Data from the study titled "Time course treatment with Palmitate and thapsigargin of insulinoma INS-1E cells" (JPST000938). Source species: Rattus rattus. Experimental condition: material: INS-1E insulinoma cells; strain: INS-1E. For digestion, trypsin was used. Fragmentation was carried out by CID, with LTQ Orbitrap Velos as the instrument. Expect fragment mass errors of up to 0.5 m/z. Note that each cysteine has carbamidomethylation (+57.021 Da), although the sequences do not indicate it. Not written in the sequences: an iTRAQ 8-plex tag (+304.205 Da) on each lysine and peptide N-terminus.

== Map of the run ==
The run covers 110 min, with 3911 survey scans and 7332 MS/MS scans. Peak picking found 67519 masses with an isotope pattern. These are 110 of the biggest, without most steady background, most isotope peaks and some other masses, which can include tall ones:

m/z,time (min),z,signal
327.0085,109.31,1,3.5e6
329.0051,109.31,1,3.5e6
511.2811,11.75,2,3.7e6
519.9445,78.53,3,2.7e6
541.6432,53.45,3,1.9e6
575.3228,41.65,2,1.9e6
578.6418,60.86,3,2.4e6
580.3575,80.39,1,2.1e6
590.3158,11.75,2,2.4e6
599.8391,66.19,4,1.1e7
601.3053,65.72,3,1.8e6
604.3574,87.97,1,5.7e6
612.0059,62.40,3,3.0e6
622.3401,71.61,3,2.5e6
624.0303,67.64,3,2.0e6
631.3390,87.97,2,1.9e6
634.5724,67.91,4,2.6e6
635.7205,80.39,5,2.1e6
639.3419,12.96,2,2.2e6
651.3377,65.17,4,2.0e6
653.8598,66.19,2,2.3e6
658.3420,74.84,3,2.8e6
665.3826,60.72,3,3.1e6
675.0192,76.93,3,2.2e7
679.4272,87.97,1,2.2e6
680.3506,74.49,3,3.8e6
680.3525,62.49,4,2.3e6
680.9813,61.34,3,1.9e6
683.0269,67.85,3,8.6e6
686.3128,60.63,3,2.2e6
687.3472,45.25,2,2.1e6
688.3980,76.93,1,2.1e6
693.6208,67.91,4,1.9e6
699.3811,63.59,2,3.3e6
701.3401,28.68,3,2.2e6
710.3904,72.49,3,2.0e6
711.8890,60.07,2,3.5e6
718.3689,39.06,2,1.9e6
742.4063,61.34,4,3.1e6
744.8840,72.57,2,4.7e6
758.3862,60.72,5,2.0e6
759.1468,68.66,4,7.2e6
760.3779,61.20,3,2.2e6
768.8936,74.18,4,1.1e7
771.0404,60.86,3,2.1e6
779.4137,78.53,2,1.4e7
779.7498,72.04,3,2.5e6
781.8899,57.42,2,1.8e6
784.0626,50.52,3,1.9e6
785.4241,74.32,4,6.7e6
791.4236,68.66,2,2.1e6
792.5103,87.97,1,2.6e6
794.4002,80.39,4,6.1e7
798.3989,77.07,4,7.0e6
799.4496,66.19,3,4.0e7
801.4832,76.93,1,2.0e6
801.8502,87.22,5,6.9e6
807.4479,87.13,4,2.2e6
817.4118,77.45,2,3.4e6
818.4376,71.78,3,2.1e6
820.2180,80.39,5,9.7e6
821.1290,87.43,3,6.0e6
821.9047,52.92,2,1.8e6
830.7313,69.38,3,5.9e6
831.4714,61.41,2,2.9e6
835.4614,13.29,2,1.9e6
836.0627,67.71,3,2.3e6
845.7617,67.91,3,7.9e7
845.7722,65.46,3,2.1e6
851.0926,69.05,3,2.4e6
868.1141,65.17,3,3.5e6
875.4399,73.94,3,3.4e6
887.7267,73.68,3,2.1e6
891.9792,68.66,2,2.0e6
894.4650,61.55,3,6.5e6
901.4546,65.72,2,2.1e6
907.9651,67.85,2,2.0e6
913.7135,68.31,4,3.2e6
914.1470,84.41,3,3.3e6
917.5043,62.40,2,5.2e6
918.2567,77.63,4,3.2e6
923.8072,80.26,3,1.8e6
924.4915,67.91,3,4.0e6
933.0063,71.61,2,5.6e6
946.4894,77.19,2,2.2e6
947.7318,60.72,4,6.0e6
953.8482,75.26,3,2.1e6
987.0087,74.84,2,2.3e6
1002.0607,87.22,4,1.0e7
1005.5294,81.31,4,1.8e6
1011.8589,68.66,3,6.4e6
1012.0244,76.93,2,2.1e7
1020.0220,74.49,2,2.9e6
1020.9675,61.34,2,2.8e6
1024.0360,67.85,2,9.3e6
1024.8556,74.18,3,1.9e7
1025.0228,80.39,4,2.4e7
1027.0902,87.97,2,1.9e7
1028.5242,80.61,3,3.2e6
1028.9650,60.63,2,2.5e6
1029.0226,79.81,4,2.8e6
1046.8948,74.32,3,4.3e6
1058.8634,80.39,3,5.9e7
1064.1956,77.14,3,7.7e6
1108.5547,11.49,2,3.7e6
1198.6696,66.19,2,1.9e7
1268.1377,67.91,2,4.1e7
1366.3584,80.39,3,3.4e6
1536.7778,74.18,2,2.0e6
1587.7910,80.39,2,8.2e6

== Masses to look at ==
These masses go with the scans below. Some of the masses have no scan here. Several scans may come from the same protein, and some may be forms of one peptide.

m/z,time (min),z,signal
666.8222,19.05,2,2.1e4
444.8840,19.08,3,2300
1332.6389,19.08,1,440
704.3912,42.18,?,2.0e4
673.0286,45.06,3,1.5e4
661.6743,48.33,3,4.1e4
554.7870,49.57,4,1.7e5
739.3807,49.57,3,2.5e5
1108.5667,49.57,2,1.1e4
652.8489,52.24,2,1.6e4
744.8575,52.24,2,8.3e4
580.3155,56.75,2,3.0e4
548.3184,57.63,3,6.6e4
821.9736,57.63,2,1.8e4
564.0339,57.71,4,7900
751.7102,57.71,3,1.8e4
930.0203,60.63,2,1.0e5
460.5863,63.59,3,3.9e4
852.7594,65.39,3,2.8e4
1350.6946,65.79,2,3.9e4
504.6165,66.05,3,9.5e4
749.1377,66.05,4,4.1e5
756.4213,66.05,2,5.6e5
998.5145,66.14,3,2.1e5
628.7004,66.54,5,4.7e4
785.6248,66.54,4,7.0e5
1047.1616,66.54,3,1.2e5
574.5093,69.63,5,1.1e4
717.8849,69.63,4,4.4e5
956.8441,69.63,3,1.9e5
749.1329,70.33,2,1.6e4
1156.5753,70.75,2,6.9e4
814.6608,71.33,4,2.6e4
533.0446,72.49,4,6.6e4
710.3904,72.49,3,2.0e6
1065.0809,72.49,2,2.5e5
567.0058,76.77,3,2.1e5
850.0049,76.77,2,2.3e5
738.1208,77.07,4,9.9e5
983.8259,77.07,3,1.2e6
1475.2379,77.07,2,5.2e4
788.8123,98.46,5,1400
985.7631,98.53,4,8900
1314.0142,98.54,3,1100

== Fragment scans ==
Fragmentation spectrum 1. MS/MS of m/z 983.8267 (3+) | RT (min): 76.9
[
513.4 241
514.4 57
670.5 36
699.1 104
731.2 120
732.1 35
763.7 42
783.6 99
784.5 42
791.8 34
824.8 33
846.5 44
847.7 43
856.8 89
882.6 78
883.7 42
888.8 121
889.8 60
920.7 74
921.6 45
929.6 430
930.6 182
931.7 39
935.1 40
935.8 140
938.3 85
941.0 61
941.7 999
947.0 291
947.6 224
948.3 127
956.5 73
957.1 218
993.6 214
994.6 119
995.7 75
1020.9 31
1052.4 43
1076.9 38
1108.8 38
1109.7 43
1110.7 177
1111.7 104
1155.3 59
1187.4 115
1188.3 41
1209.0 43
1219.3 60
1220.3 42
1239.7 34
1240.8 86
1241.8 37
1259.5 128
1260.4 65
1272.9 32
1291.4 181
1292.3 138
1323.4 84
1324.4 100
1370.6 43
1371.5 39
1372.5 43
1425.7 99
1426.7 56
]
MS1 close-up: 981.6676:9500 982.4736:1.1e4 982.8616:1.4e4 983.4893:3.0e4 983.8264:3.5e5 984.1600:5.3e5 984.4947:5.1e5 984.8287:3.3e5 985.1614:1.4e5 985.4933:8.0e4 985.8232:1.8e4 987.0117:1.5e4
Matches:
- TTYLVLDEADRM[+15.9949]LDM[+15.9949]GFEPQIR	0.99
Peak identities: [(513.4, "y_4"), (846.5, "y_7"), (993.6, "y_8"), (920.7, "y_15^2"), (1272.9, "y_21^2"), (670.5, "b_3"), (783.6, "b_4"), (882.6, "b_5"), (1110.7, "b_7"), (1239.7, "b_8"), (1425.7, "b_10"), (1219.3, "b_18^2"), (514.4, "y_4+i"), (784.5, "b_4+i"), (883.7, "b_5+i"), (994.6, "y_8+i"), (1111.7, "b_7+i"), (1426.7, "b_10+i")]

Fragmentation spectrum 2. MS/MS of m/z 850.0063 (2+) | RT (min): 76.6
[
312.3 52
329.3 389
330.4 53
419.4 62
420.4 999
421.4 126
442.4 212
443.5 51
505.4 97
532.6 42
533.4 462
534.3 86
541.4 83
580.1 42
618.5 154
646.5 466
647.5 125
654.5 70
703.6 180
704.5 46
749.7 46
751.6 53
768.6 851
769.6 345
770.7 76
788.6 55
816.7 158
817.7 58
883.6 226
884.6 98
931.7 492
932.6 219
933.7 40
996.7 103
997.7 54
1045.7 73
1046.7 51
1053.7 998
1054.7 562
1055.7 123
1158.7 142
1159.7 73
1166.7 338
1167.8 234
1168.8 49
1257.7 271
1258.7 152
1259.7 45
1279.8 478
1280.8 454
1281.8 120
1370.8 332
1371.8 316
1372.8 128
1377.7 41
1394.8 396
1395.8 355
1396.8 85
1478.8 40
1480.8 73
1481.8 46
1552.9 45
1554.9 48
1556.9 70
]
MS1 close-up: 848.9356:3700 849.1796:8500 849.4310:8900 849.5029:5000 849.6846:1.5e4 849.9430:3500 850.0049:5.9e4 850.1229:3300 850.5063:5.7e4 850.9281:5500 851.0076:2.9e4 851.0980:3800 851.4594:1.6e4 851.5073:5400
Matches:
- DLIGIDNLVIPGR	0.99
Peak identities: [(329.3, "y_3"), (442.4, "y_4"), (541.4, "y_5"), (654.5, "y_6"), (768.6, "y_7"), (883.6, "y_8"), (996.7, "y_9"), (1053.7, "y_10"), (1166.7, "y_11"), (1279.8, "y_12"), (420.4, "b_1"), (533.4, "b_2"), (646.5, "b_3"), (703.6, "b_4"), (816.7, "b_5"), (931.7, "b_6"), (1045.7, "b_7"), (1158.7, "b_8"), (1370.8, "b_10"), (312.3, "y_3-NH3"), (751.6, "y_7-NH3"), (505.4, "a_2"), (618.5, "a_3"), (788.6, "a_5"), (421.4, "b_1+i"), (443.5, "y_4+i"), (534.3, "b_2+i"), (647.5, "b_3+i"), (704.5, "b_4+i"), (769.6, "y_7+i"), (817.7, "b_5+i"), (884.6, "y_8+i"), (932.6, "b_6+i"), (997.7, "y_9+i"), (1046.7, "b_7+i"), (1054.7, "y_10+i"), (1159.7, "b_8+i"), (1167.8, "y_11+i"), (1280.8, "y_12+i"), (1371.8, "b_10+i")]

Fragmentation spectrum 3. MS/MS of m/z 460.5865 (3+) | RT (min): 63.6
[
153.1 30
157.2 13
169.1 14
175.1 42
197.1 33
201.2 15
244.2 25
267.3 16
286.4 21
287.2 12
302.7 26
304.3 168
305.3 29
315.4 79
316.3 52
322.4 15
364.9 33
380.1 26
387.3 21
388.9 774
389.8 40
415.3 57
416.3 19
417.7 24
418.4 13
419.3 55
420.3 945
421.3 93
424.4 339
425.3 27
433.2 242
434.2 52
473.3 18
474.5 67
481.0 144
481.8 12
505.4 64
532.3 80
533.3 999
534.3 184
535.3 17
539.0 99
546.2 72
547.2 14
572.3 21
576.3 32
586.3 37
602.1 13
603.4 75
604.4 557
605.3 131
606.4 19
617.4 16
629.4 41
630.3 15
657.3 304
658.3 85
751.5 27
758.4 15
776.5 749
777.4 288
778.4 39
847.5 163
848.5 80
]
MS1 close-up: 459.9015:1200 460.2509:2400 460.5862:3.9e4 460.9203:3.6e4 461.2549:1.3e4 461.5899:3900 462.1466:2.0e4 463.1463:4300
Matches:
- DLAFT[-18.0106]LEER	0.90
Peak identities: [(175.1, "y_1"), (304.3, "y_2"), (433.2, "y_3"), (629.4, "y_5"), (315.4, "y_5^2"), (776.5, "y_6"), (388.9, "y_6^2"), (847.5, "y_7"), (424.4, "y_7^2"), (481.0, "y_8^2"), (420.3, "b_1"), (533.3, "b_2"), (604.4, "b_3"), (751.5, "b_4"), (474.5, "b_6^2"), (539.0, "b_7^2"), (603.4, "b_8^2"), (586.3, "b_3-H2O"), (505.4, "a_2"), (576.3, "a_3"), (421.3, "b_1+i"), (434.2, "y_3+i"), (534.3, "b_2+i"), (605.3, "b_3+i"), (630.3, "y_5+i"), (777.4, "y_6+i"), (848.5, "y_7+i")]

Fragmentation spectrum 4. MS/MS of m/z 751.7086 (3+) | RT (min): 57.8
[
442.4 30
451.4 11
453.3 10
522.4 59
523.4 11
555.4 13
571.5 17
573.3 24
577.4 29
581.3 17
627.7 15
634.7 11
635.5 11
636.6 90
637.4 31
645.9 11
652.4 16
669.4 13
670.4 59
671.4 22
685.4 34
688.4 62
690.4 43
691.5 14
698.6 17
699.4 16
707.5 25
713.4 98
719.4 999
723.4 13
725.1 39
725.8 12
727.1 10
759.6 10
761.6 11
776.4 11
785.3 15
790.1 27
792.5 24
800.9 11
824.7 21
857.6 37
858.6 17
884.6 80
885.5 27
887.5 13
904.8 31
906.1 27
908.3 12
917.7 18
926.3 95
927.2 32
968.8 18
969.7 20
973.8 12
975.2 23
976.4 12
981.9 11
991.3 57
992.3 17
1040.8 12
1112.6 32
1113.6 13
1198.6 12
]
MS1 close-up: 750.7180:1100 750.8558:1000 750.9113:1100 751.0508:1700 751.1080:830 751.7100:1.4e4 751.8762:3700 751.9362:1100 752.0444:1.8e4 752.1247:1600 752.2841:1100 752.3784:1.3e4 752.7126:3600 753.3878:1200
Matches:
- HLDVDLDRQS[+79.9663]LSSIDR	0.90
Peak identities: [(577.4, "y_5"), (690.4, "y_6"), (685.4, "y_11^2"), (792.5, "y_13^2"), (442.4, "b_1"), (670.4, "b_3"), (884.6, "b_5"), (1112.6, "b_7"), (926.3, "b_13^2"), (887.5, "y_8-H3PO4"), (522.4, "y_9-H3PO4^2"), (636.6, "y_11-H3PO4^2"), (790.1, "b_11-H3PO4^2"), (991.3, "b_15-H3PO4^2"), (719.4, "prec-H3PO4^3"), (671.4, "b_3+i"), (691.5, "y_6+i"), (885.5, "b_5+i"), (1113.6, "b_7+i")]

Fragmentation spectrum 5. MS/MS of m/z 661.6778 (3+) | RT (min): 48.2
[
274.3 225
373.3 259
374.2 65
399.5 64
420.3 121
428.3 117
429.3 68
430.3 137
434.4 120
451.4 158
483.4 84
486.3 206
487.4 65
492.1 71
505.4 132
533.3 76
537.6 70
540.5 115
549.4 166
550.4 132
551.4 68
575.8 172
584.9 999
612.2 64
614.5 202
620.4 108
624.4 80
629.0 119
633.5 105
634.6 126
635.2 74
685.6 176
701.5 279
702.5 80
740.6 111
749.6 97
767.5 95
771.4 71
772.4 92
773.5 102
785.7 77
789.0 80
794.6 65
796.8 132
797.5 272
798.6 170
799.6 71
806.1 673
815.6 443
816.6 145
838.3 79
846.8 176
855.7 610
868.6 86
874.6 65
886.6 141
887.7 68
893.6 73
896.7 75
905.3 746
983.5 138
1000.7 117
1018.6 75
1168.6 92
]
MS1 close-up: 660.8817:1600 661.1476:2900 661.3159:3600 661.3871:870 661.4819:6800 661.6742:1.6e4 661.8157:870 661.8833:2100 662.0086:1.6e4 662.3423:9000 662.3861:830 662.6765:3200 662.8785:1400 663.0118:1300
Matches:
- SLDM[+15.9949]TDNANSQLVVR	0.90
Peak identities: [(274.3, "y_2"), (373.3, "y_3"), (486.3, "y_4"), (614.5, "y_5"), (701.5, "y_6"), (815.6, "y_7"), (886.6, "y_8"), (1000.7, "y_9"), (505.4, "b_2"), (620.4, "b_3"), (767.5, "b_4"), (983.5, "b_6"), (1168.6, "b_8"), (584.9, "b_8^2"), (685.6, "b_10^2"), (749.6, "b_11^2"), (806.1, "b_12^2"), (855.7, "b_13^2"), (905.3, "b_14^2"), (540.5, "b_7-H2O^2"), (575.8, "b_8-H2O^2"), (549.4, "b_7^2 or y_10-H2O^2"), (868.6, "b_5 or y_8-H2O"), (374.2, "y_3+i"), (702.5, "y_6+i"), (816.6, "y_7+i"), (887.7, "y_8+i")]

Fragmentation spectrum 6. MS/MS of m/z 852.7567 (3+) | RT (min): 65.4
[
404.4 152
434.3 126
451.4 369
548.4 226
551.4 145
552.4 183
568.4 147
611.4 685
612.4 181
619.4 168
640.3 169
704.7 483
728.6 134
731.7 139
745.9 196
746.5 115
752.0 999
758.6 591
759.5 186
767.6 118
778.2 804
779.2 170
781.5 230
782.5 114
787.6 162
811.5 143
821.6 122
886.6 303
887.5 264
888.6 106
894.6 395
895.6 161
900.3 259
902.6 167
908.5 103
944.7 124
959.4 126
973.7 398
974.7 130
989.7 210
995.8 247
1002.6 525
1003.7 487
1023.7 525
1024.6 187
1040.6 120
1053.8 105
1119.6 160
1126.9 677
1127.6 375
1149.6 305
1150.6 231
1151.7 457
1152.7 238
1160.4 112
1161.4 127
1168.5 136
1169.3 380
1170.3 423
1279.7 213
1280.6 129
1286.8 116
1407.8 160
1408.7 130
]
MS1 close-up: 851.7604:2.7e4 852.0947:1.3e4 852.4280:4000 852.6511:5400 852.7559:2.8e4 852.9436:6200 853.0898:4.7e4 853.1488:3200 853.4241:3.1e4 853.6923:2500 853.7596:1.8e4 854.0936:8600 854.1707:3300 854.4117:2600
Matches:
- VM[+15.9949]TELEQQQFDEFCK	0.99
Peak identities: [(451.4, "y_1"), (611.4, "y_2"), (758.6, "y_3"), (887.5, "y_4"), (1002.6, "y_5"), (1149.6, "y_6"), (767.6, "y_9^2"), (404.4, "b_1"), (551.4, "b_2"), (781.5, "b_4"), (894.6, "b_5"), (1023.7, "b_6"), (1151.7, "b_7"), (1279.7, "b_8"), (640.3, "b_8^2"), (1407.8, "b_9"), (704.7, "b_9^2"), (778.2, "b_10^2"), (900.3, "b_12^2"), (973.7, "b_13^2"), (1053.8, "b_14^2"), (434.3, "y_1-NH3"), (612.4, "y_2+i"), (759.5, "y_3+i"), (782.5, "b_4+i"), (895.6, "b_5+i"), (1024.6, "b_6+i"), (1150.6, "y_6+i"), (1152.7, "b_7+i"), (1280.6, "b_8+i"), (1408.7, "b_9+i")]

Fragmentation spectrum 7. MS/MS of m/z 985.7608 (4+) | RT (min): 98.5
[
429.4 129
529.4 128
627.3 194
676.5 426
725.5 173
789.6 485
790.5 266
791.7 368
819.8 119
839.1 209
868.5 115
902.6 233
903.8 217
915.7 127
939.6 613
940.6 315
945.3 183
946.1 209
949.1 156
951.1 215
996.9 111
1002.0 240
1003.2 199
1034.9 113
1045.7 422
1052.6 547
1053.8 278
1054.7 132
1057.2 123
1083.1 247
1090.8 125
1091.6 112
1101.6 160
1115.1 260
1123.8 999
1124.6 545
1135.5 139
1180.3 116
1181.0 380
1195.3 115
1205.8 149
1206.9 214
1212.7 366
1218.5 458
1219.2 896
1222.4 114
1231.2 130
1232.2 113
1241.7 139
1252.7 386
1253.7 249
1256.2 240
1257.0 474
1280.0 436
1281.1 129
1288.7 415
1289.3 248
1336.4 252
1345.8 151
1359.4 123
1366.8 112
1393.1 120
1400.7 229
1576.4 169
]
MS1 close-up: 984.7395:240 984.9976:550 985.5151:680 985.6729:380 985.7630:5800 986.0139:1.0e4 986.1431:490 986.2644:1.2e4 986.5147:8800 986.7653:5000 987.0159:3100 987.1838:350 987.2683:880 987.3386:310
Matches:
- TAFDEAIAELDTLNEDSYKDSTLIM[+15.9949]QLLR	0.99
Peak identities: [(529.4, "y_4"), (676.5, "y_5"), (789.6, "y_6"), (902.6, "y_7"), (1090.8, "y_9"), (1205.8, "y_10"), (819.8, "y_11^2"), (1123.8, "y_16^2"), (1180.3, "y_17^2"), (868.5, "b_5"), (939.6, "b_6"), (1052.6, "b_7"), (1252.7, "b_9"), (791.7, "b_12^2"), (1576.4, "b_23^2"), (1359.4, "b_19-H2O^2"), (790.5, "y_6+i"), (940.6, "b_6+i"), (1053.8, "b_7+i"), (1253.7, "b_9+i")]

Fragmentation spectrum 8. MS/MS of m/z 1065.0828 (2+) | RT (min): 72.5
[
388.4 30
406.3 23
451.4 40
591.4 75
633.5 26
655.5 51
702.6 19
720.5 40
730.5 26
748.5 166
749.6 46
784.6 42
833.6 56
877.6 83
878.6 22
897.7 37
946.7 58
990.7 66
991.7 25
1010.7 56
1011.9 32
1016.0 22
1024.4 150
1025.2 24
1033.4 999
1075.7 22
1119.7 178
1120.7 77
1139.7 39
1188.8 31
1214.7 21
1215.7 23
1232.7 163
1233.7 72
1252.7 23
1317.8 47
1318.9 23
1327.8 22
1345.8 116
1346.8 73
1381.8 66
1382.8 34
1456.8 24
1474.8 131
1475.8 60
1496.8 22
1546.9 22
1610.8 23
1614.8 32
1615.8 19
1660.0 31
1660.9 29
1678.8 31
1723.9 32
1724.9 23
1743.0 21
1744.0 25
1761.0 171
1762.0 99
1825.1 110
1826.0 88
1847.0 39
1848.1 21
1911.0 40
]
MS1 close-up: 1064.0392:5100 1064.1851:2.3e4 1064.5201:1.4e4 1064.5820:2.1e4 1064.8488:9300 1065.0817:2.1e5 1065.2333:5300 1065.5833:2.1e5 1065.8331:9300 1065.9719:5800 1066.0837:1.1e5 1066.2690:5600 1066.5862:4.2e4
Matches:
- TLNDELEIIEGM[+15.9949]K	0.99
Peak identities: [(451.4, "y_1"), (655.5, "y_3"), (784.6, "y_4"), (897.7, "y_5"), (1010.7, "y_6"), (1139.7, "y_7"), (1252.7, "y_8"), (1381.8, "y_9"), (1496.8, "y_10"), (1610.8, "y_11"), (1723.9, "y_12"), (406.3, "b_1"), (633.5, "b_3"), (748.5, "b_4"), (877.6, "b_5"), (990.7, "b_6"), (1119.7, "b_7"), (1232.7, "b_8"), (1345.8, "b_9"), (1474.8, "b_10"), (1678.8, "b_12"), (730.5, "b_4-H2O"), (1214.7, "b_8-H2O"), (1215.7, "b_8-NH3"), (1327.8, "b_9-H2O"), (1456.8, "b_10-H2O"), (720.5, "a_4"), (1317.8, "a_9"), (749.6, "b_4+i"), (878.6, "b_5+i"), (991.7, "b_6+i"), (1011.9, "y_6+i"), (1120.7, "b_7+i"), (1233.7, "b_8+i"), (1346.8, "b_9+i"), (1382.8, "y_9+i"), (1475.8, "b_10+i"), (1724.9, "y_12+i")]

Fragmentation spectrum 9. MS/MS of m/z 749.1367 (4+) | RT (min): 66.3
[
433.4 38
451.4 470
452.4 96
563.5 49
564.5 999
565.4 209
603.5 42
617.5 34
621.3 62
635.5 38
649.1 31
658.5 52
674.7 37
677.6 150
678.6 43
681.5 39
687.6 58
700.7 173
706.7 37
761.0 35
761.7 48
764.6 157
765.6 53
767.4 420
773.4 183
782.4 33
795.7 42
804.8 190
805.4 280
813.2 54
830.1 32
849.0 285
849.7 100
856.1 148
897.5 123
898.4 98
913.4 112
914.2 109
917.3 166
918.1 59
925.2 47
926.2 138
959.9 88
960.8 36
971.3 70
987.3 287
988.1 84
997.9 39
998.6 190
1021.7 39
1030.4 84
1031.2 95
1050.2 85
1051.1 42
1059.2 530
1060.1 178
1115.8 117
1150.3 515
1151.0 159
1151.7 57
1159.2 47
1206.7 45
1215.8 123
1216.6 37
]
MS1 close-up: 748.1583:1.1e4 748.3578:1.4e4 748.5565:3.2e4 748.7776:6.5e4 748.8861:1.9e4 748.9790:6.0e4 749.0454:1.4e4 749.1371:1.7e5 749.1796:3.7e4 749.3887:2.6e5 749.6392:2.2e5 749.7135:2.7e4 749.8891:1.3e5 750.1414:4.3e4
Matches:
- SGQEQIEDRDTM[+15.9949]DFSGLSLIK	0.99
Peak identities: [(451.4, "y_1"), (564.5, "y_2"), (677.6, "y_3"), (764.6, "y_4"), (959.9, "y_14^2"), (782.4, "b_11^2"), (856.1, "b_12^2"), (913.4, "b_13^2"), (987.3, "b_14^2"), (1030.4, "b_15^2"), (1059.2, "b_16^2"), (1115.8, "b_17^2"), (1159.2, "b_18^2"), (1215.8, "b_19^2"), (433.4, "y_1-H2O"), (1050.2, "b_16-H2O^2"), (1150.3, "b_18-H2O^2"), (452.4, "y_1+i"), (565.4, "y_2+i"), (678.6, "y_3+i"), (765.6, "y_4+i")]

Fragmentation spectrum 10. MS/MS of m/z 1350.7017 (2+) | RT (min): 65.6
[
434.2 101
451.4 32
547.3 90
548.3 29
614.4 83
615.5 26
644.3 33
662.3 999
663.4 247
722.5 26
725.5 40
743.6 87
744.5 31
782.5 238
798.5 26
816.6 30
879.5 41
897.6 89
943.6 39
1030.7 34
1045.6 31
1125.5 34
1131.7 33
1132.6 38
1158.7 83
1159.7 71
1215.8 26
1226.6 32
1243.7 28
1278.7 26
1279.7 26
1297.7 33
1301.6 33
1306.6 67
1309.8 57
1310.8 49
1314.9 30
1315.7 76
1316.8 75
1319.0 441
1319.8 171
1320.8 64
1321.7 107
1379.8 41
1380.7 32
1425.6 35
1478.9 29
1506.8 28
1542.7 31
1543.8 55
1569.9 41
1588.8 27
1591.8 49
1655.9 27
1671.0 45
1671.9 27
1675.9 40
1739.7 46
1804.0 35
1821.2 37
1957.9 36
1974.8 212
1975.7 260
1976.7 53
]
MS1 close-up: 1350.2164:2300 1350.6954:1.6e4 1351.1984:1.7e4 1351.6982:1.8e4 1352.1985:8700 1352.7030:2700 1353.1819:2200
Matches:
- EIDPGTQLYTM[+15.9949]TSSLEYK	0.99
Peak identities: [(451.4, "y_1"), (614.4, "y_2"), (743.6, "y_3"), (943.6, "y_5"), (1131.7, "y_7"), (1278.7, "y_8"), (1379.8, "y_9"), (1542.7, "y_10"), (1655.9, "y_11"), (434.2, "b_1"), (547.3, "b_2"), (662.3, "b_3"), (816.6, "b_5"), (1045.6, "b_7"), (1158.7, "b_8"), (1321.7, "b_9"), (1671.0, "b_12"), (1957.9, "b_15"), (644.3, "b_3-H2O"), (798.5, "b_5-H2O"), (548.3, "b_2+i"), (615.5, "y_2+i"), (663.4, "b_3+i"), (744.5, "y_3+i"), (1159.7, "b_8+i"), (1279.7, "y_8+i"), (1380.7, "y_9+i"), (1671.9, "b_12+i")]

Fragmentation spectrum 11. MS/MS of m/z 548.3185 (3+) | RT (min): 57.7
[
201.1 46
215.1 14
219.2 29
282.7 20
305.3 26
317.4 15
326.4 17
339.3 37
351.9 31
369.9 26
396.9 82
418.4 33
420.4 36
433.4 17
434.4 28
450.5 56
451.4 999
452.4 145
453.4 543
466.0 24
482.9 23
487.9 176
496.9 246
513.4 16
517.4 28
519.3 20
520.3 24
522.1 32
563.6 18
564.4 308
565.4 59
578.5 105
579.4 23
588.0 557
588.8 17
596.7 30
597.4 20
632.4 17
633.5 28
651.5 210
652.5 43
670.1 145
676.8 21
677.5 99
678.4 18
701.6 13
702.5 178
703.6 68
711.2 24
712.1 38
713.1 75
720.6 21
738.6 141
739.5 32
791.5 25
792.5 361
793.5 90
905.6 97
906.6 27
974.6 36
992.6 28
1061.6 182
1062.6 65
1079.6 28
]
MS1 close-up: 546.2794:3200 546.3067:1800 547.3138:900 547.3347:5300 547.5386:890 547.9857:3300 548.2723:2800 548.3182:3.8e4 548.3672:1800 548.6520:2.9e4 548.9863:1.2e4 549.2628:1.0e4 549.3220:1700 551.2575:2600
Matches:
- DSAVDLSSLK	0.99
Peak identities: [(451.4, "y_1"), (564.4, "y_2"), (651.5, "y_3"), (738.6, "y_4"), (369.9, "y_4^2"), (420.4, "b_1"), (578.5, "b_3"), (677.5, "b_4"), (792.5, "b_5"), (396.9, "b_5^2"), (905.6, "b_6"), (453.4, "b_6^2"), (992.6, "b_7"), (496.9, "b_7^2"), (1079.6, "b_8"), (434.4, "y_1-NH3"), (633.5, "y_3-H2O"), (720.6, "y_4-H2O"), (974.6, "b_7-H2O"), (487.9, "b_7-H2O^2"), (1061.6, "b_8-H2O"), (588.0, "b_9-H2O^2"), (452.4, "y_1+i"), (565.4, "y_2+i"), (579.4, "b_3+i"), (652.5, "y_3+i"), (678.4, "b_4+i"), (739.5, "y_4+i"), (793.5, "b_5+i"), (906.6, "b_6+i"), (1062.6, "b_8-H2O+i")]

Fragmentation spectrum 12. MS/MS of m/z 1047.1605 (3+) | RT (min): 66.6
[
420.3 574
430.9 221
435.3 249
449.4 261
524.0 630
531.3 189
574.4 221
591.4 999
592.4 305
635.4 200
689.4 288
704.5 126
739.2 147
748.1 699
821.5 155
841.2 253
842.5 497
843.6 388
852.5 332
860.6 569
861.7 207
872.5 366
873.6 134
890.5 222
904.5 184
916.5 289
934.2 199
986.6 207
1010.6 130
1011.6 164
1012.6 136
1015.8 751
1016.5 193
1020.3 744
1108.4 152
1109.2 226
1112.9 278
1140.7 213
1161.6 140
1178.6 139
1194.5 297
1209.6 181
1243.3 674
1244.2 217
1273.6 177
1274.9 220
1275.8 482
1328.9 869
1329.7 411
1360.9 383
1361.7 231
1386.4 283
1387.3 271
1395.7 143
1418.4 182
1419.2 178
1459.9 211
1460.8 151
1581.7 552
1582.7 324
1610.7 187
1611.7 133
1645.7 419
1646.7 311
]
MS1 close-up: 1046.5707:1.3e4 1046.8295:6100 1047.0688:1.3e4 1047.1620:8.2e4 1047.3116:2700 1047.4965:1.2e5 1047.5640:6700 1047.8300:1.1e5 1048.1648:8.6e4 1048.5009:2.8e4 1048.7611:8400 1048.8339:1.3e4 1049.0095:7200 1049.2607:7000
Matches:
- DGM[+15.9949]EYPFIGEGEPHVDGEPGDLRFR	0.90
Peak identities: [(591.4, "y_4"), (860.6, "y_7"), (430.9, "y_7^2"), (524.0, "y_9^2"), (1161.6, "y_10"), (748.1, "y_13^2"), (841.2, "y_15^2"), (934.2, "y_17^2"), (1112.9, "y_20^2"), (1194.5, "y_21^2"), (1360.9, "y_24^2"), (420.3, "b_1"), (916.5, "b_5"), (1273.6, "b_8"), (1459.9, "b_10"), (1645.7, "b_12"), (1140.7, "b_18^2"), (1274.9, "b_21^2"), (574.4, "y_4-NH3"), (689.4, "y_5-NH3"), (739.2, "y_13-H2O^2"), (449.4, "a_2"), (592.4, "y_4+i"), (861.7, "y_7+i"), (1460.8, "b_10+i"), (1646.7, "b_12+i")]

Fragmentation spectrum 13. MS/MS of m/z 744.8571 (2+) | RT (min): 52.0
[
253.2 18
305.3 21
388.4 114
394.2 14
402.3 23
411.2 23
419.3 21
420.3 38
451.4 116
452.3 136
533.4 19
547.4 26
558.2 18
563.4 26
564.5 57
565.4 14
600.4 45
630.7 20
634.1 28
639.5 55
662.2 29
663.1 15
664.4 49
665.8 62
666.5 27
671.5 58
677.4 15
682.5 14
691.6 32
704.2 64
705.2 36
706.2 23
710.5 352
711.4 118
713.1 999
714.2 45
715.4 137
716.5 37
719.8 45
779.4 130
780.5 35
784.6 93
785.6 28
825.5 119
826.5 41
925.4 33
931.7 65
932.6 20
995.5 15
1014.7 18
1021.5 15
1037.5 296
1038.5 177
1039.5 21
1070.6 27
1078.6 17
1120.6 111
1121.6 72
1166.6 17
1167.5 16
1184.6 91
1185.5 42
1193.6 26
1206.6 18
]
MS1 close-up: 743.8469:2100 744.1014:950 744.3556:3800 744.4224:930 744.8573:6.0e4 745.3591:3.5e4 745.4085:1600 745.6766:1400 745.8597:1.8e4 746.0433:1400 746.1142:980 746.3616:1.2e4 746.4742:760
Matches:
- M[+15.9949]PDDYGAPRF	0.99
Peak identities: [(419.3, "y_3"), (547.4, "y_5"), (710.5, "y_6"), (825.5, "y_7"), (1037.5, "y_9"), (452.3, "b_1"), (664.4, "b_3"), (779.4, "b_4"), (1070.6, "b_7"), (305.3, "y_2-NH3"), (402.3, "y_3-NH3"), (711.4, "y_6+i"), (780.5, "b_4+i"), (826.5, "y_7+i"), (1038.5, "y_9+i")]

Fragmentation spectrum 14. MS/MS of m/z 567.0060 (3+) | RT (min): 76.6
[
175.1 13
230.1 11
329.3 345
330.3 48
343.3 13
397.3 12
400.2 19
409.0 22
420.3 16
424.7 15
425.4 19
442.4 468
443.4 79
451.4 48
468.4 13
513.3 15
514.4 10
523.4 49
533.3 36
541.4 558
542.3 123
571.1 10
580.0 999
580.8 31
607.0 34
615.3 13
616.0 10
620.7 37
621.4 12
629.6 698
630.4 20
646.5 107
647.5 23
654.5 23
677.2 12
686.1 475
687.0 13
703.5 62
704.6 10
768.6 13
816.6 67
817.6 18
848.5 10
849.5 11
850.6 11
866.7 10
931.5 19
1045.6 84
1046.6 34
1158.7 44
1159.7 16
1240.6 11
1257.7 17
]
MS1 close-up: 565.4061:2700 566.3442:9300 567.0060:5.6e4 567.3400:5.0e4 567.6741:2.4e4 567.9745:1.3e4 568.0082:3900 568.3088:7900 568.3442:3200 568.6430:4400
The same neutral mass as scan 2, in a different charge state and at about the same time. The peaks in common include scan 2's b_4, b_5, b_7, b_8, y_3, y_4, y_5 and y_6.
Matches:
- DLIGIDNLVIPGR	0.99
Peak identities: [(329.3, "y_3"), (442.4, "y_4"), (541.4, "y_5"), (654.5, "y_6"), (533.3, "b_2"), (646.5, "b_3"), (703.5, "b_4"), (816.6, "b_5"), (409.0, "b_5^2"), (1045.6, "b_7"), (1158.7, "b_8"), (580.0, "b_8^2"), (629.6, "b_9^2"), (686.1, "b_10^2"), (443.4, "y_4+i"), (542.3, "y_5+i"), (647.5, "b_3+i"), (704.6, "b_4+i"), (817.6, "b_5+i"), (1046.6, "b_7+i"), (1159.7, "b_8+i")]

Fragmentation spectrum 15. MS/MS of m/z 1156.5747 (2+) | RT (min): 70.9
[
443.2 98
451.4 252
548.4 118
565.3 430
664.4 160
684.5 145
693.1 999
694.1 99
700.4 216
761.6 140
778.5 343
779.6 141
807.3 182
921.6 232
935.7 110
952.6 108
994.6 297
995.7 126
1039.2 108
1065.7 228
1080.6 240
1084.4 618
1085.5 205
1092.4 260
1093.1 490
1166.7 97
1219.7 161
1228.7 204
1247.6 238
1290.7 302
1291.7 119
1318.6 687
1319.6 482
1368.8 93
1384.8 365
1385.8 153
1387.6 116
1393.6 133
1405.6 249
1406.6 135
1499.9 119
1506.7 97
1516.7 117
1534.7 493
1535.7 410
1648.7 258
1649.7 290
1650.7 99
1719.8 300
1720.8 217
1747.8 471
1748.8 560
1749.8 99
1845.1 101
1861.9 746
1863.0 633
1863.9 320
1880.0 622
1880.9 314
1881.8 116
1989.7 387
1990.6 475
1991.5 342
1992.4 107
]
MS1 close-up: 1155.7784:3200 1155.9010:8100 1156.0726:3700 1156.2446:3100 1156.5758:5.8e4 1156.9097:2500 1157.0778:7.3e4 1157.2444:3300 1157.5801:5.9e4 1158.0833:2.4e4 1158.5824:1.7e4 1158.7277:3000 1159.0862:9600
Matches: no confident match

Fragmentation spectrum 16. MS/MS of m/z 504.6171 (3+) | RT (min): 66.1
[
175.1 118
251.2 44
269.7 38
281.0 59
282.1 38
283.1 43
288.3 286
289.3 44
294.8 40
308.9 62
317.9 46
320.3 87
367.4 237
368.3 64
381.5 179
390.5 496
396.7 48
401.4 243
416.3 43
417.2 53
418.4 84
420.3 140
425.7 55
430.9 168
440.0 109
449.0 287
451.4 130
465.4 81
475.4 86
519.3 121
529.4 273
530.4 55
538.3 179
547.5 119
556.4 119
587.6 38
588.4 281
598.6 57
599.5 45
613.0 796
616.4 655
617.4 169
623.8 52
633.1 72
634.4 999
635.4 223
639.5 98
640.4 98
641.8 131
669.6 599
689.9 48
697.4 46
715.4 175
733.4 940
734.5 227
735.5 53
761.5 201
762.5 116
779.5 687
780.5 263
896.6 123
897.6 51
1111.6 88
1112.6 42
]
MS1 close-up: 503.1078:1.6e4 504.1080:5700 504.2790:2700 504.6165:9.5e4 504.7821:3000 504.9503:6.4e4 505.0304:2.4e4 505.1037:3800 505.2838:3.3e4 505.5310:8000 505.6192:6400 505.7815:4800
Matches:
- DVDVYSQILR	0.99
Peak identities: [(175.1, "y_1"), (288.3, "y_2"), (401.4, "y_3"), (529.4, "y_4"), (616.4, "y_5"), (308.9, "y_5^2"), (779.5, "y_6"), (390.5, "y_6^2"), (420.3, "b_1"), (519.3, "b_2"), (634.4, "b_3"), (733.4, "b_4"), (367.4, "b_4^2"), (896.6, "b_5"), (449.0, "b_5^2"), (1111.6, "b_7"), (556.4, "b_7^2"), (613.0, "b_8^2"), (669.6, "b_9^2"), (761.5, "y_6-H2O"), (381.5, "y_6-H2O^2"), (430.9, "y_7-H2O^2"), (715.4, "b_4-H2O"), (440.0, "y_7^2 or b_5-H2O^2"), (530.4, "y_4+i"), (617.4, "y_5+i"), (635.4, "b_3+i"), (734.5, "b_4+i"), (762.5, "y_6-H2O+i"), (780.5, "y_6+i"), (897.6, "b_5+i"), (1112.6, "b_7+i")]

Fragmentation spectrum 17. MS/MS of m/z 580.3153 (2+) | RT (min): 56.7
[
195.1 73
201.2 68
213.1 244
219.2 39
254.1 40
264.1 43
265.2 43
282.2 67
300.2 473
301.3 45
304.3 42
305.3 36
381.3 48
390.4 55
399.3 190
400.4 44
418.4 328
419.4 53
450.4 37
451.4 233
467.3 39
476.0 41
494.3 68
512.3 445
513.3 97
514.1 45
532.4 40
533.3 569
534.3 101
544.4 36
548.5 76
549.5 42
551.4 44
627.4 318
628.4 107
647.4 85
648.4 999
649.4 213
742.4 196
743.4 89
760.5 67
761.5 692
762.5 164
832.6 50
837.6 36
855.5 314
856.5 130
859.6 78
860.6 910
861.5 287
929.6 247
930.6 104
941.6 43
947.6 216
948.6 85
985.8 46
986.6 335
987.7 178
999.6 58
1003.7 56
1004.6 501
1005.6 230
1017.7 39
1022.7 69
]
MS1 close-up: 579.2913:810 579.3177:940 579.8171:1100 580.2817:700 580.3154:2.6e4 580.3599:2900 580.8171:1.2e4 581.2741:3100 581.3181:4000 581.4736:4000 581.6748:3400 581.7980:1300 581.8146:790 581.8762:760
Matches:
- IDDIVSGH	0.99
Peak identities: [(213.1, "y_2"), (300.2, "y_3"), (399.3, "y_4"), (512.3, "y_5"), (627.4, "y_6"), (742.4, "y_7"), (418.4, "b_1"), (533.3, "b_2"), (648.4, "b_3"), (761.5, "b_4"), (860.6, "b_5"), (947.6, "b_6"), (1004.6, "b_7"), (195.1, "y_2-H2O"), (282.2, "y_3-H2O"), (381.3, "y_4-H2O"), (494.3, "y_5-H2O"), (929.6, "b_6-H2O"), (986.6, "b_7-H2O"), (390.4, "a_1"), (832.6, "a_5"), (400.4, "y_4+i"), (419.4, "b_1+i"), (513.3, "y_5+i"), (534.3, "b_2+i"), (628.4, "y_6+i"), (649.4, "b_3+i"), (743.4, "y_7+i"), (762.5, "b_4+i"), (861.5, "b_5+i"), (930.6, "b_6-H2O+i"), (948.6, "b_6+i"), (987.7, "b_7-H2O+i"), (1005.6, "b_7+i")]

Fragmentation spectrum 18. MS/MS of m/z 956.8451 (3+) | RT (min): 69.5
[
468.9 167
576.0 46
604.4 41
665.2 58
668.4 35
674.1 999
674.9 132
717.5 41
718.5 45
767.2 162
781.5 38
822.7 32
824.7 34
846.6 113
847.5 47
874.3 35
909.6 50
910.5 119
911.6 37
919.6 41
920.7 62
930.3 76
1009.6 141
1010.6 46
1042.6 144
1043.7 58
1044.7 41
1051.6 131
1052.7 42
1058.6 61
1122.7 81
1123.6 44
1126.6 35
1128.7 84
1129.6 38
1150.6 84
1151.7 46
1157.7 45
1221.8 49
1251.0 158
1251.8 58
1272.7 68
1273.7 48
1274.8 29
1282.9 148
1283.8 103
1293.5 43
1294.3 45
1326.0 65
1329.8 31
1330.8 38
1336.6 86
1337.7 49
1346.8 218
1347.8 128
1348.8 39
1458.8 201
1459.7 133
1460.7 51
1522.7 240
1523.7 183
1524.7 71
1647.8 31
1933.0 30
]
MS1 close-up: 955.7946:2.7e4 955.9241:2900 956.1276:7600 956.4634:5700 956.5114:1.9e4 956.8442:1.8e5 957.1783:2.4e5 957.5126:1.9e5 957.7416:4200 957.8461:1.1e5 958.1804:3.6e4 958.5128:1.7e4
Matches:
- SM[+15.9949]EIEVLVDADPVVDNSQKR	0.99
Peak identities: [(468.9, "y_5^2"), (1051.6, "y_6"), (1150.6, "y_7"), (576.0, "y_7^2"), (1346.8, "y_9"), (674.1, "y_9^2"), (767.2, "y_11^2"), (1647.8, "y_12"), (824.7, "y_12^2"), (874.3, "y_13^2"), (668.4, "b_3"), (781.5, "b_4"), (910.5, "b_5"), (1009.6, "b_6"), (1221.8, "b_8"), (1336.6, "b_9"), (1522.7, "b_11"), (909.6, "b_14^2"), (1933.0, "b_15"), (717.5, "y_3-H2O"), (718.5, "y_3-NH3"), (919.6, "y_5-NH3"), (1329.8, "y_9-NH3"), (1058.6, "b_17-H2O^2"), (1122.7, "b_7 or b_18-H2O^2"), (911.6, "b_5+i"), (1010.6, "b_6+i"), (1052.7, "y_6+i"), (1151.7, "y_7+i"), (1337.7, "b_9+i"), (1523.7, "b_11+i")]

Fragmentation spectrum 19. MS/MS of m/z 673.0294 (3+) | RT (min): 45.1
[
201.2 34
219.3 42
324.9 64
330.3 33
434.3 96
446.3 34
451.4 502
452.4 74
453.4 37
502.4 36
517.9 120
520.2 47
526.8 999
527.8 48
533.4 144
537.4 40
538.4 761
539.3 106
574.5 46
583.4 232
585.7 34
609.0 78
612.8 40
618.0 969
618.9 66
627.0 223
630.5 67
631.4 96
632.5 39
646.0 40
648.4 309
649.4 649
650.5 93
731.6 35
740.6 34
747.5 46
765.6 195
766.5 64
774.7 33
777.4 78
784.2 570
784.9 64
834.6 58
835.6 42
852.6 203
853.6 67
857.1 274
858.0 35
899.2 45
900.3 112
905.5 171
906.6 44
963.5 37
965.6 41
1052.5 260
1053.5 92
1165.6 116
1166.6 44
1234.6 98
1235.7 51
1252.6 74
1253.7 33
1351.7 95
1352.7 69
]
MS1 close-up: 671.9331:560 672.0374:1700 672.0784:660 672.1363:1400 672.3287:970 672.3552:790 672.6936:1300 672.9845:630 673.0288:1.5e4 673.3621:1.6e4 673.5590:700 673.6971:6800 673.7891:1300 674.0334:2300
Matches:
- EVDEQM[+15.9949]LSVQSK	0.99
Peak identities: [(451.4, "y_1"), (538.4, "y_2"), (765.6, "y_4"), (852.6, "y_5"), (965.6, "y_6"), (434.3, "b_1"), (533.4, "b_2"), (648.4, "b_3"), (777.4, "b_4"), (905.5, "b_5"), (1052.5, "b_6"), (526.8, "b_6^2"), (1165.6, "b_7"), (583.4, "b_7^2"), (1252.6, "b_8"), (627.0, "b_8^2"), (1351.7, "b_9"), (740.6, "b_10^2"), (784.2, "b_11^2"), (649.4, "y_3-NH3"), (747.5, "y_4-H2O"), (834.6, "y_5-H2O"), (630.5, "b_3-H2O"), (517.9, "b_6-H2O^2"), (1234.6, "b_8-H2O"), (618.0, "b_8-H2O^2"), (452.4, "y_1+i"), (539.3, "y_2+i"), (650.5, "y_3-NH3+i"), (766.5, "y_4+i"), (853.6, "y_5+i"), (906.6, "b_5+i"), (1053.5, "b_6+i"), (1166.6, "b_7+i"), (1253.7, "b_8+i")]

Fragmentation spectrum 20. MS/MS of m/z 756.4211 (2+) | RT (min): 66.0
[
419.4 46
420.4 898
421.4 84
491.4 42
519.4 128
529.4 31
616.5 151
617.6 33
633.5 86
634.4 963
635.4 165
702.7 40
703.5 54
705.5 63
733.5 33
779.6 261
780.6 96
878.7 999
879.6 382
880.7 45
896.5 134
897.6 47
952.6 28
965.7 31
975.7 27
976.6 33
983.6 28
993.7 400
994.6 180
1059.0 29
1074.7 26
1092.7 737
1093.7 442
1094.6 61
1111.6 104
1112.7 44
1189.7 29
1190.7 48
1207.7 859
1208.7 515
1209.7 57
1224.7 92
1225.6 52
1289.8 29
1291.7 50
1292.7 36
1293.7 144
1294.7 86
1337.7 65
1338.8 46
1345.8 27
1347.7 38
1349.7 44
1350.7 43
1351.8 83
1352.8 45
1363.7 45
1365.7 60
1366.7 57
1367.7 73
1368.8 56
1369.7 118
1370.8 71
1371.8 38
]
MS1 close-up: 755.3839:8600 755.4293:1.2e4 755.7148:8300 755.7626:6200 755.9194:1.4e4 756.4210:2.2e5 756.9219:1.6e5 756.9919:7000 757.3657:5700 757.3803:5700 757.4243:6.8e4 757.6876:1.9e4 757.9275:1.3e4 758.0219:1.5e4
The same neutral mass as scan 16, in a different charge state and at about the same time. The peaks in common include that scan's b_1, b_2, b_3, b_4, b_5, b_7, y_4 and y_6.
Matches:
- DVDVYSQILR	0.99
Peak identities: [(529.4, "y_4"), (779.6, "y_6"), (878.7, "y_7"), (993.7, "y_8"), (1092.7, "y_9"), (420.4, "b_1"), (519.4, "b_2"), (634.4, "b_3"), (733.5, "b_4"), (896.5, "b_5"), (983.6, "b_6"), (1111.6, "b_7"), (1224.7, "b_8"), (1337.7, "b_9"), (975.7, "y_8-H2O"), (976.6, "y_8-NH3"), (1074.7, "y_9-H2O"), (965.7, "b_6-H2O"), (1207.7, "b_8-NH3"), (491.4, "a_2"), (705.5, "a_4"), (616.5, "y_5 or b_3-H2O"), (421.4, "b_1+i"), (635.4, "b_3+i"), (780.6, "y_6+i"), (879.6, "y_7+i"), (897.6, "b_5+i"), (994.6, "y_8+i"), (1093.7, "y_9+i"), (1112.7, "b_7+i"), (1208.7, "b_8-NH3+i"), (1225.6, "b_8+i"), (1338.8, "b_9+i")]

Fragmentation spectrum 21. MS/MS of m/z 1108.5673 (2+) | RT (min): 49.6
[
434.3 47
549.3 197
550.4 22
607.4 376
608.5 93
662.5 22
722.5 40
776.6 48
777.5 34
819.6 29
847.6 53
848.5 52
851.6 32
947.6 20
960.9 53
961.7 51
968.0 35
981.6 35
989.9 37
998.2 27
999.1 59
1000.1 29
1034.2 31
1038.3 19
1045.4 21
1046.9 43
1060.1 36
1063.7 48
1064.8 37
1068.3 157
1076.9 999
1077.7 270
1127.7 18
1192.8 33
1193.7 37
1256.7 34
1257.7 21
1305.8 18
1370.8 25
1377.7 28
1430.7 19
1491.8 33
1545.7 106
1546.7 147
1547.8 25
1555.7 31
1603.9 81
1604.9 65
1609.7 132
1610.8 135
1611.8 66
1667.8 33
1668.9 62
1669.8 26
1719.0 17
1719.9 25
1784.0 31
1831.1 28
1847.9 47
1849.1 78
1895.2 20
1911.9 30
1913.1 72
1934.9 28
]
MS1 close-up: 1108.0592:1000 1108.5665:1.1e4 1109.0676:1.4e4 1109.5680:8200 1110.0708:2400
Matches:
- EDINAIEM[+15.9949]EEDKR	0.99
Peak identities: [(607.4, "y_2"), (722.5, "y_3"), (851.6, "y_4"), (1256.7, "y_7"), (1667.8, "y_11"), (434.3, "b_1"), (549.3, "b_2"), (662.5, "b_3"), (776.6, "b_4"), (847.6, "b_5"), (1609.7, "b_11"), (819.6, "a_5"), (550.4, "b_2+i"), (608.5, "y_2+i"), (1257.7, "y_7+i"), (1610.8, "b_11+i")]

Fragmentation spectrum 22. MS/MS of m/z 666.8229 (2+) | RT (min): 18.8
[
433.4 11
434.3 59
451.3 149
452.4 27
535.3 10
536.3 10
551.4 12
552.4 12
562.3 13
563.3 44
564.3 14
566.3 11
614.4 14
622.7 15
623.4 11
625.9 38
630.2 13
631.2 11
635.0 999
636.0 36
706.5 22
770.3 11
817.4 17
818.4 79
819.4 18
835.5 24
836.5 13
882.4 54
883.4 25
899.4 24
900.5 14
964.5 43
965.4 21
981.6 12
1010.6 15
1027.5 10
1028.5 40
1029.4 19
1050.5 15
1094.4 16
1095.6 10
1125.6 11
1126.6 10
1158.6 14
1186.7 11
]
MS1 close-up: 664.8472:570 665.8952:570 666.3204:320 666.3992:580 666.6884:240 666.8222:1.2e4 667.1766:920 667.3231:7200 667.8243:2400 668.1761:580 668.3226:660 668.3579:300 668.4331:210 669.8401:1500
Matches:
- EEM[+15.9949]GDYIR	0.90
Peak identities: [(451.3, "y_3"), (899.4, "y_7"), (563.3, "b_2"), (882.4, "b_5"), (452.4, "y_3+i"), (564.3, "b_2+i"), (883.4, "b_5+i"), (900.5, "y_7+i")]

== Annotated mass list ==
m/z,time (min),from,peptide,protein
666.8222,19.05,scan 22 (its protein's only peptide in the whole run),EEM[+15.9949]GDYIR,Ccdc93 (rests on one peptide)
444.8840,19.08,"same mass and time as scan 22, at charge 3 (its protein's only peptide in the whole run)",EEM[+15.9949]GDYIR,Ccdc93 (rests on one peptide)
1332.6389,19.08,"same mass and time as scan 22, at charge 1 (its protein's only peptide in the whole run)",EEM[+15.9949]GDYIR,Ccdc93 (rests on one peptide)
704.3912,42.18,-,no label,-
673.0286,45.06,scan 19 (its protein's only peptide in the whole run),EVDEQM[+15.9949]LSVQSK,Tubb4a (rests on one peptide)
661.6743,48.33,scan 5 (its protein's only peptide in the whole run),SLDM[+15.9949]TDNANSQLVVR,Arhgef7 (rests on one peptide)
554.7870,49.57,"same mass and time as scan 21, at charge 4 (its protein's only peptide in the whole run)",EDINAIEM[+15.9949]EEDKR,Rbm25 (rests on one peptide)
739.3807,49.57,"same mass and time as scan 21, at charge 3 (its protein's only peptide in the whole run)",EDINAIEM[+15.9949]EEDKR,Rbm25 (rests on one peptide)
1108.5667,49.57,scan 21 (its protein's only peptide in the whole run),EDINAIEM[+15.9949]EEDKR,Rbm25 (rests on one peptide)
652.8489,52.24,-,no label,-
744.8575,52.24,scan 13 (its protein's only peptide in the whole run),M[+15.9949]PDDYGAPRF,Fcf1 (rests on one peptide)
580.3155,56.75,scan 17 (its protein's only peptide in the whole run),IDDIVSGH,Cct3 (rests on one peptide)
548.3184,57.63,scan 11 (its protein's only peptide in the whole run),DSAVDLSSLK,Bsn (rests on one peptide)
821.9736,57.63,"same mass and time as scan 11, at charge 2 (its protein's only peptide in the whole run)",DSAVDLSSLK,Bsn (rests on one peptide)
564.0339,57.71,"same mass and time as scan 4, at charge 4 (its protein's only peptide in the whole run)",HLDVDLDRQS[+79.9663]LSSIDR,Arfgef2 (rests on one peptide)
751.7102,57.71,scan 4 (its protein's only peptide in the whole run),HLDVDLDRQS[+79.9663]LSSIDR,Arfgef2 (rests on one peptide)
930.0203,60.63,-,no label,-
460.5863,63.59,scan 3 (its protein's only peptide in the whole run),DLAFT[-18.0106]LEER,Me1 (rests on one peptide)
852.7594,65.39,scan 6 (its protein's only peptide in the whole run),VM[+15.9949]TELEQQQFDEFCK,Svbp (rests on one peptide)
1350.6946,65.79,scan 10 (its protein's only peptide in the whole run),EIDPGTQLYTM[+15.9949]TSSLEYK,Alcam (rests on one peptide)
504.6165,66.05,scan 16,DVDVYSQILR,Nup85
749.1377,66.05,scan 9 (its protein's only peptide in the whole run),SGQEQIEDRDTM[+15.9949]DFSGLSLIK,Hip1r (rests on one peptide)
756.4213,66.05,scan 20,DVDVYSQILR,Nup85
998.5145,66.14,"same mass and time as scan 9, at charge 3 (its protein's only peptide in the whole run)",SGQEQIEDRDTM[+15.9949]DFSGLSLIK,Hip1r (rests on one peptide)
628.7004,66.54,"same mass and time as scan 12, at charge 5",DGM[+15.9949]EYPFIGEGEPHVDGEPGDLRFR,Dnajb11
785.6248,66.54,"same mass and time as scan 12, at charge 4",DGM[+15.9949]EYPFIGEGEPHVDGEPGDLRFR,Dnajb11
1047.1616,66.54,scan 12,DGM[+15.9949]EYPFIGEGEPHVDGEPGDLRFR,Dnajb11
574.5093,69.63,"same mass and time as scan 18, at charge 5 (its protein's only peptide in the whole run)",SM[+15.9949]EIEVLVDADPVVDNSQKR,Acot7 (rests on one peptide)
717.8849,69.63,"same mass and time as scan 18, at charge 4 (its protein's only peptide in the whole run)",SM[+15.9949]EIEVLVDADPVVDNSQKR,Acot7 (rests on one peptide)
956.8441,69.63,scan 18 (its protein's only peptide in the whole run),SM[+15.9949]EIEVLVDADPVVDNSQKR,Acot7 (rests on one peptide)
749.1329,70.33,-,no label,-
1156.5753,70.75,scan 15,no label,-
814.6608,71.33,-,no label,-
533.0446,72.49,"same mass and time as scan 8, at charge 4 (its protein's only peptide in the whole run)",TLNDELEIIEGM[+15.9949]K,Hspd1 (rests on one peptide)
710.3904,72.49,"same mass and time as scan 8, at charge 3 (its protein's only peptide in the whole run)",TLNDELEIIEGM[+15.9949]K,Hspd1 (rests on one peptide)
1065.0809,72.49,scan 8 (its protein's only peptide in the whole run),TLNDELEIIEGM[+15.9949]K,Hspd1 (rests on one peptide)
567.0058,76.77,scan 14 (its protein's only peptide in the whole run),DLIGIDNLVIPGR,Farp1 (rests on one peptide)
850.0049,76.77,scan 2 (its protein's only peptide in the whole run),DLIGIDNLVIPGR,Farp1 (rests on one peptide)
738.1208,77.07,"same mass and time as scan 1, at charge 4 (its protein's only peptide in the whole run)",TTYLVLDEADRM[+15.9949]LDM[+15.9949]GFEPQIR,Ddx5 (rests on one peptide)
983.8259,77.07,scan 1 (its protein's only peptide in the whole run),TTYLVLDEADRM[+15.9949]LDM[+15.9949]GFEPQIR,Ddx5 (rests on one peptide)
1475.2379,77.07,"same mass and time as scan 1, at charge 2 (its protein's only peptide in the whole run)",TTYLVLDEADRM[+15.9949]LDM[+15.9949]GFEPQIR,Ddx5 (rests on one peptide)
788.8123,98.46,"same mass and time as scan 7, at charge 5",TAFDEAIAELDTLNEDSYKDSTLIM[+15.9949]QLLR,Ywhaq
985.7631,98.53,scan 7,TAFDEAIAELDTLNEDSYKDSTLIM[+15.9949]QLLR,Ywhaq
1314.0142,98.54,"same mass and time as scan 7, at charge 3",TAFDEAIAELDTLNEDSYKDSTLIM[+15.9949]QLLR,Ywhaq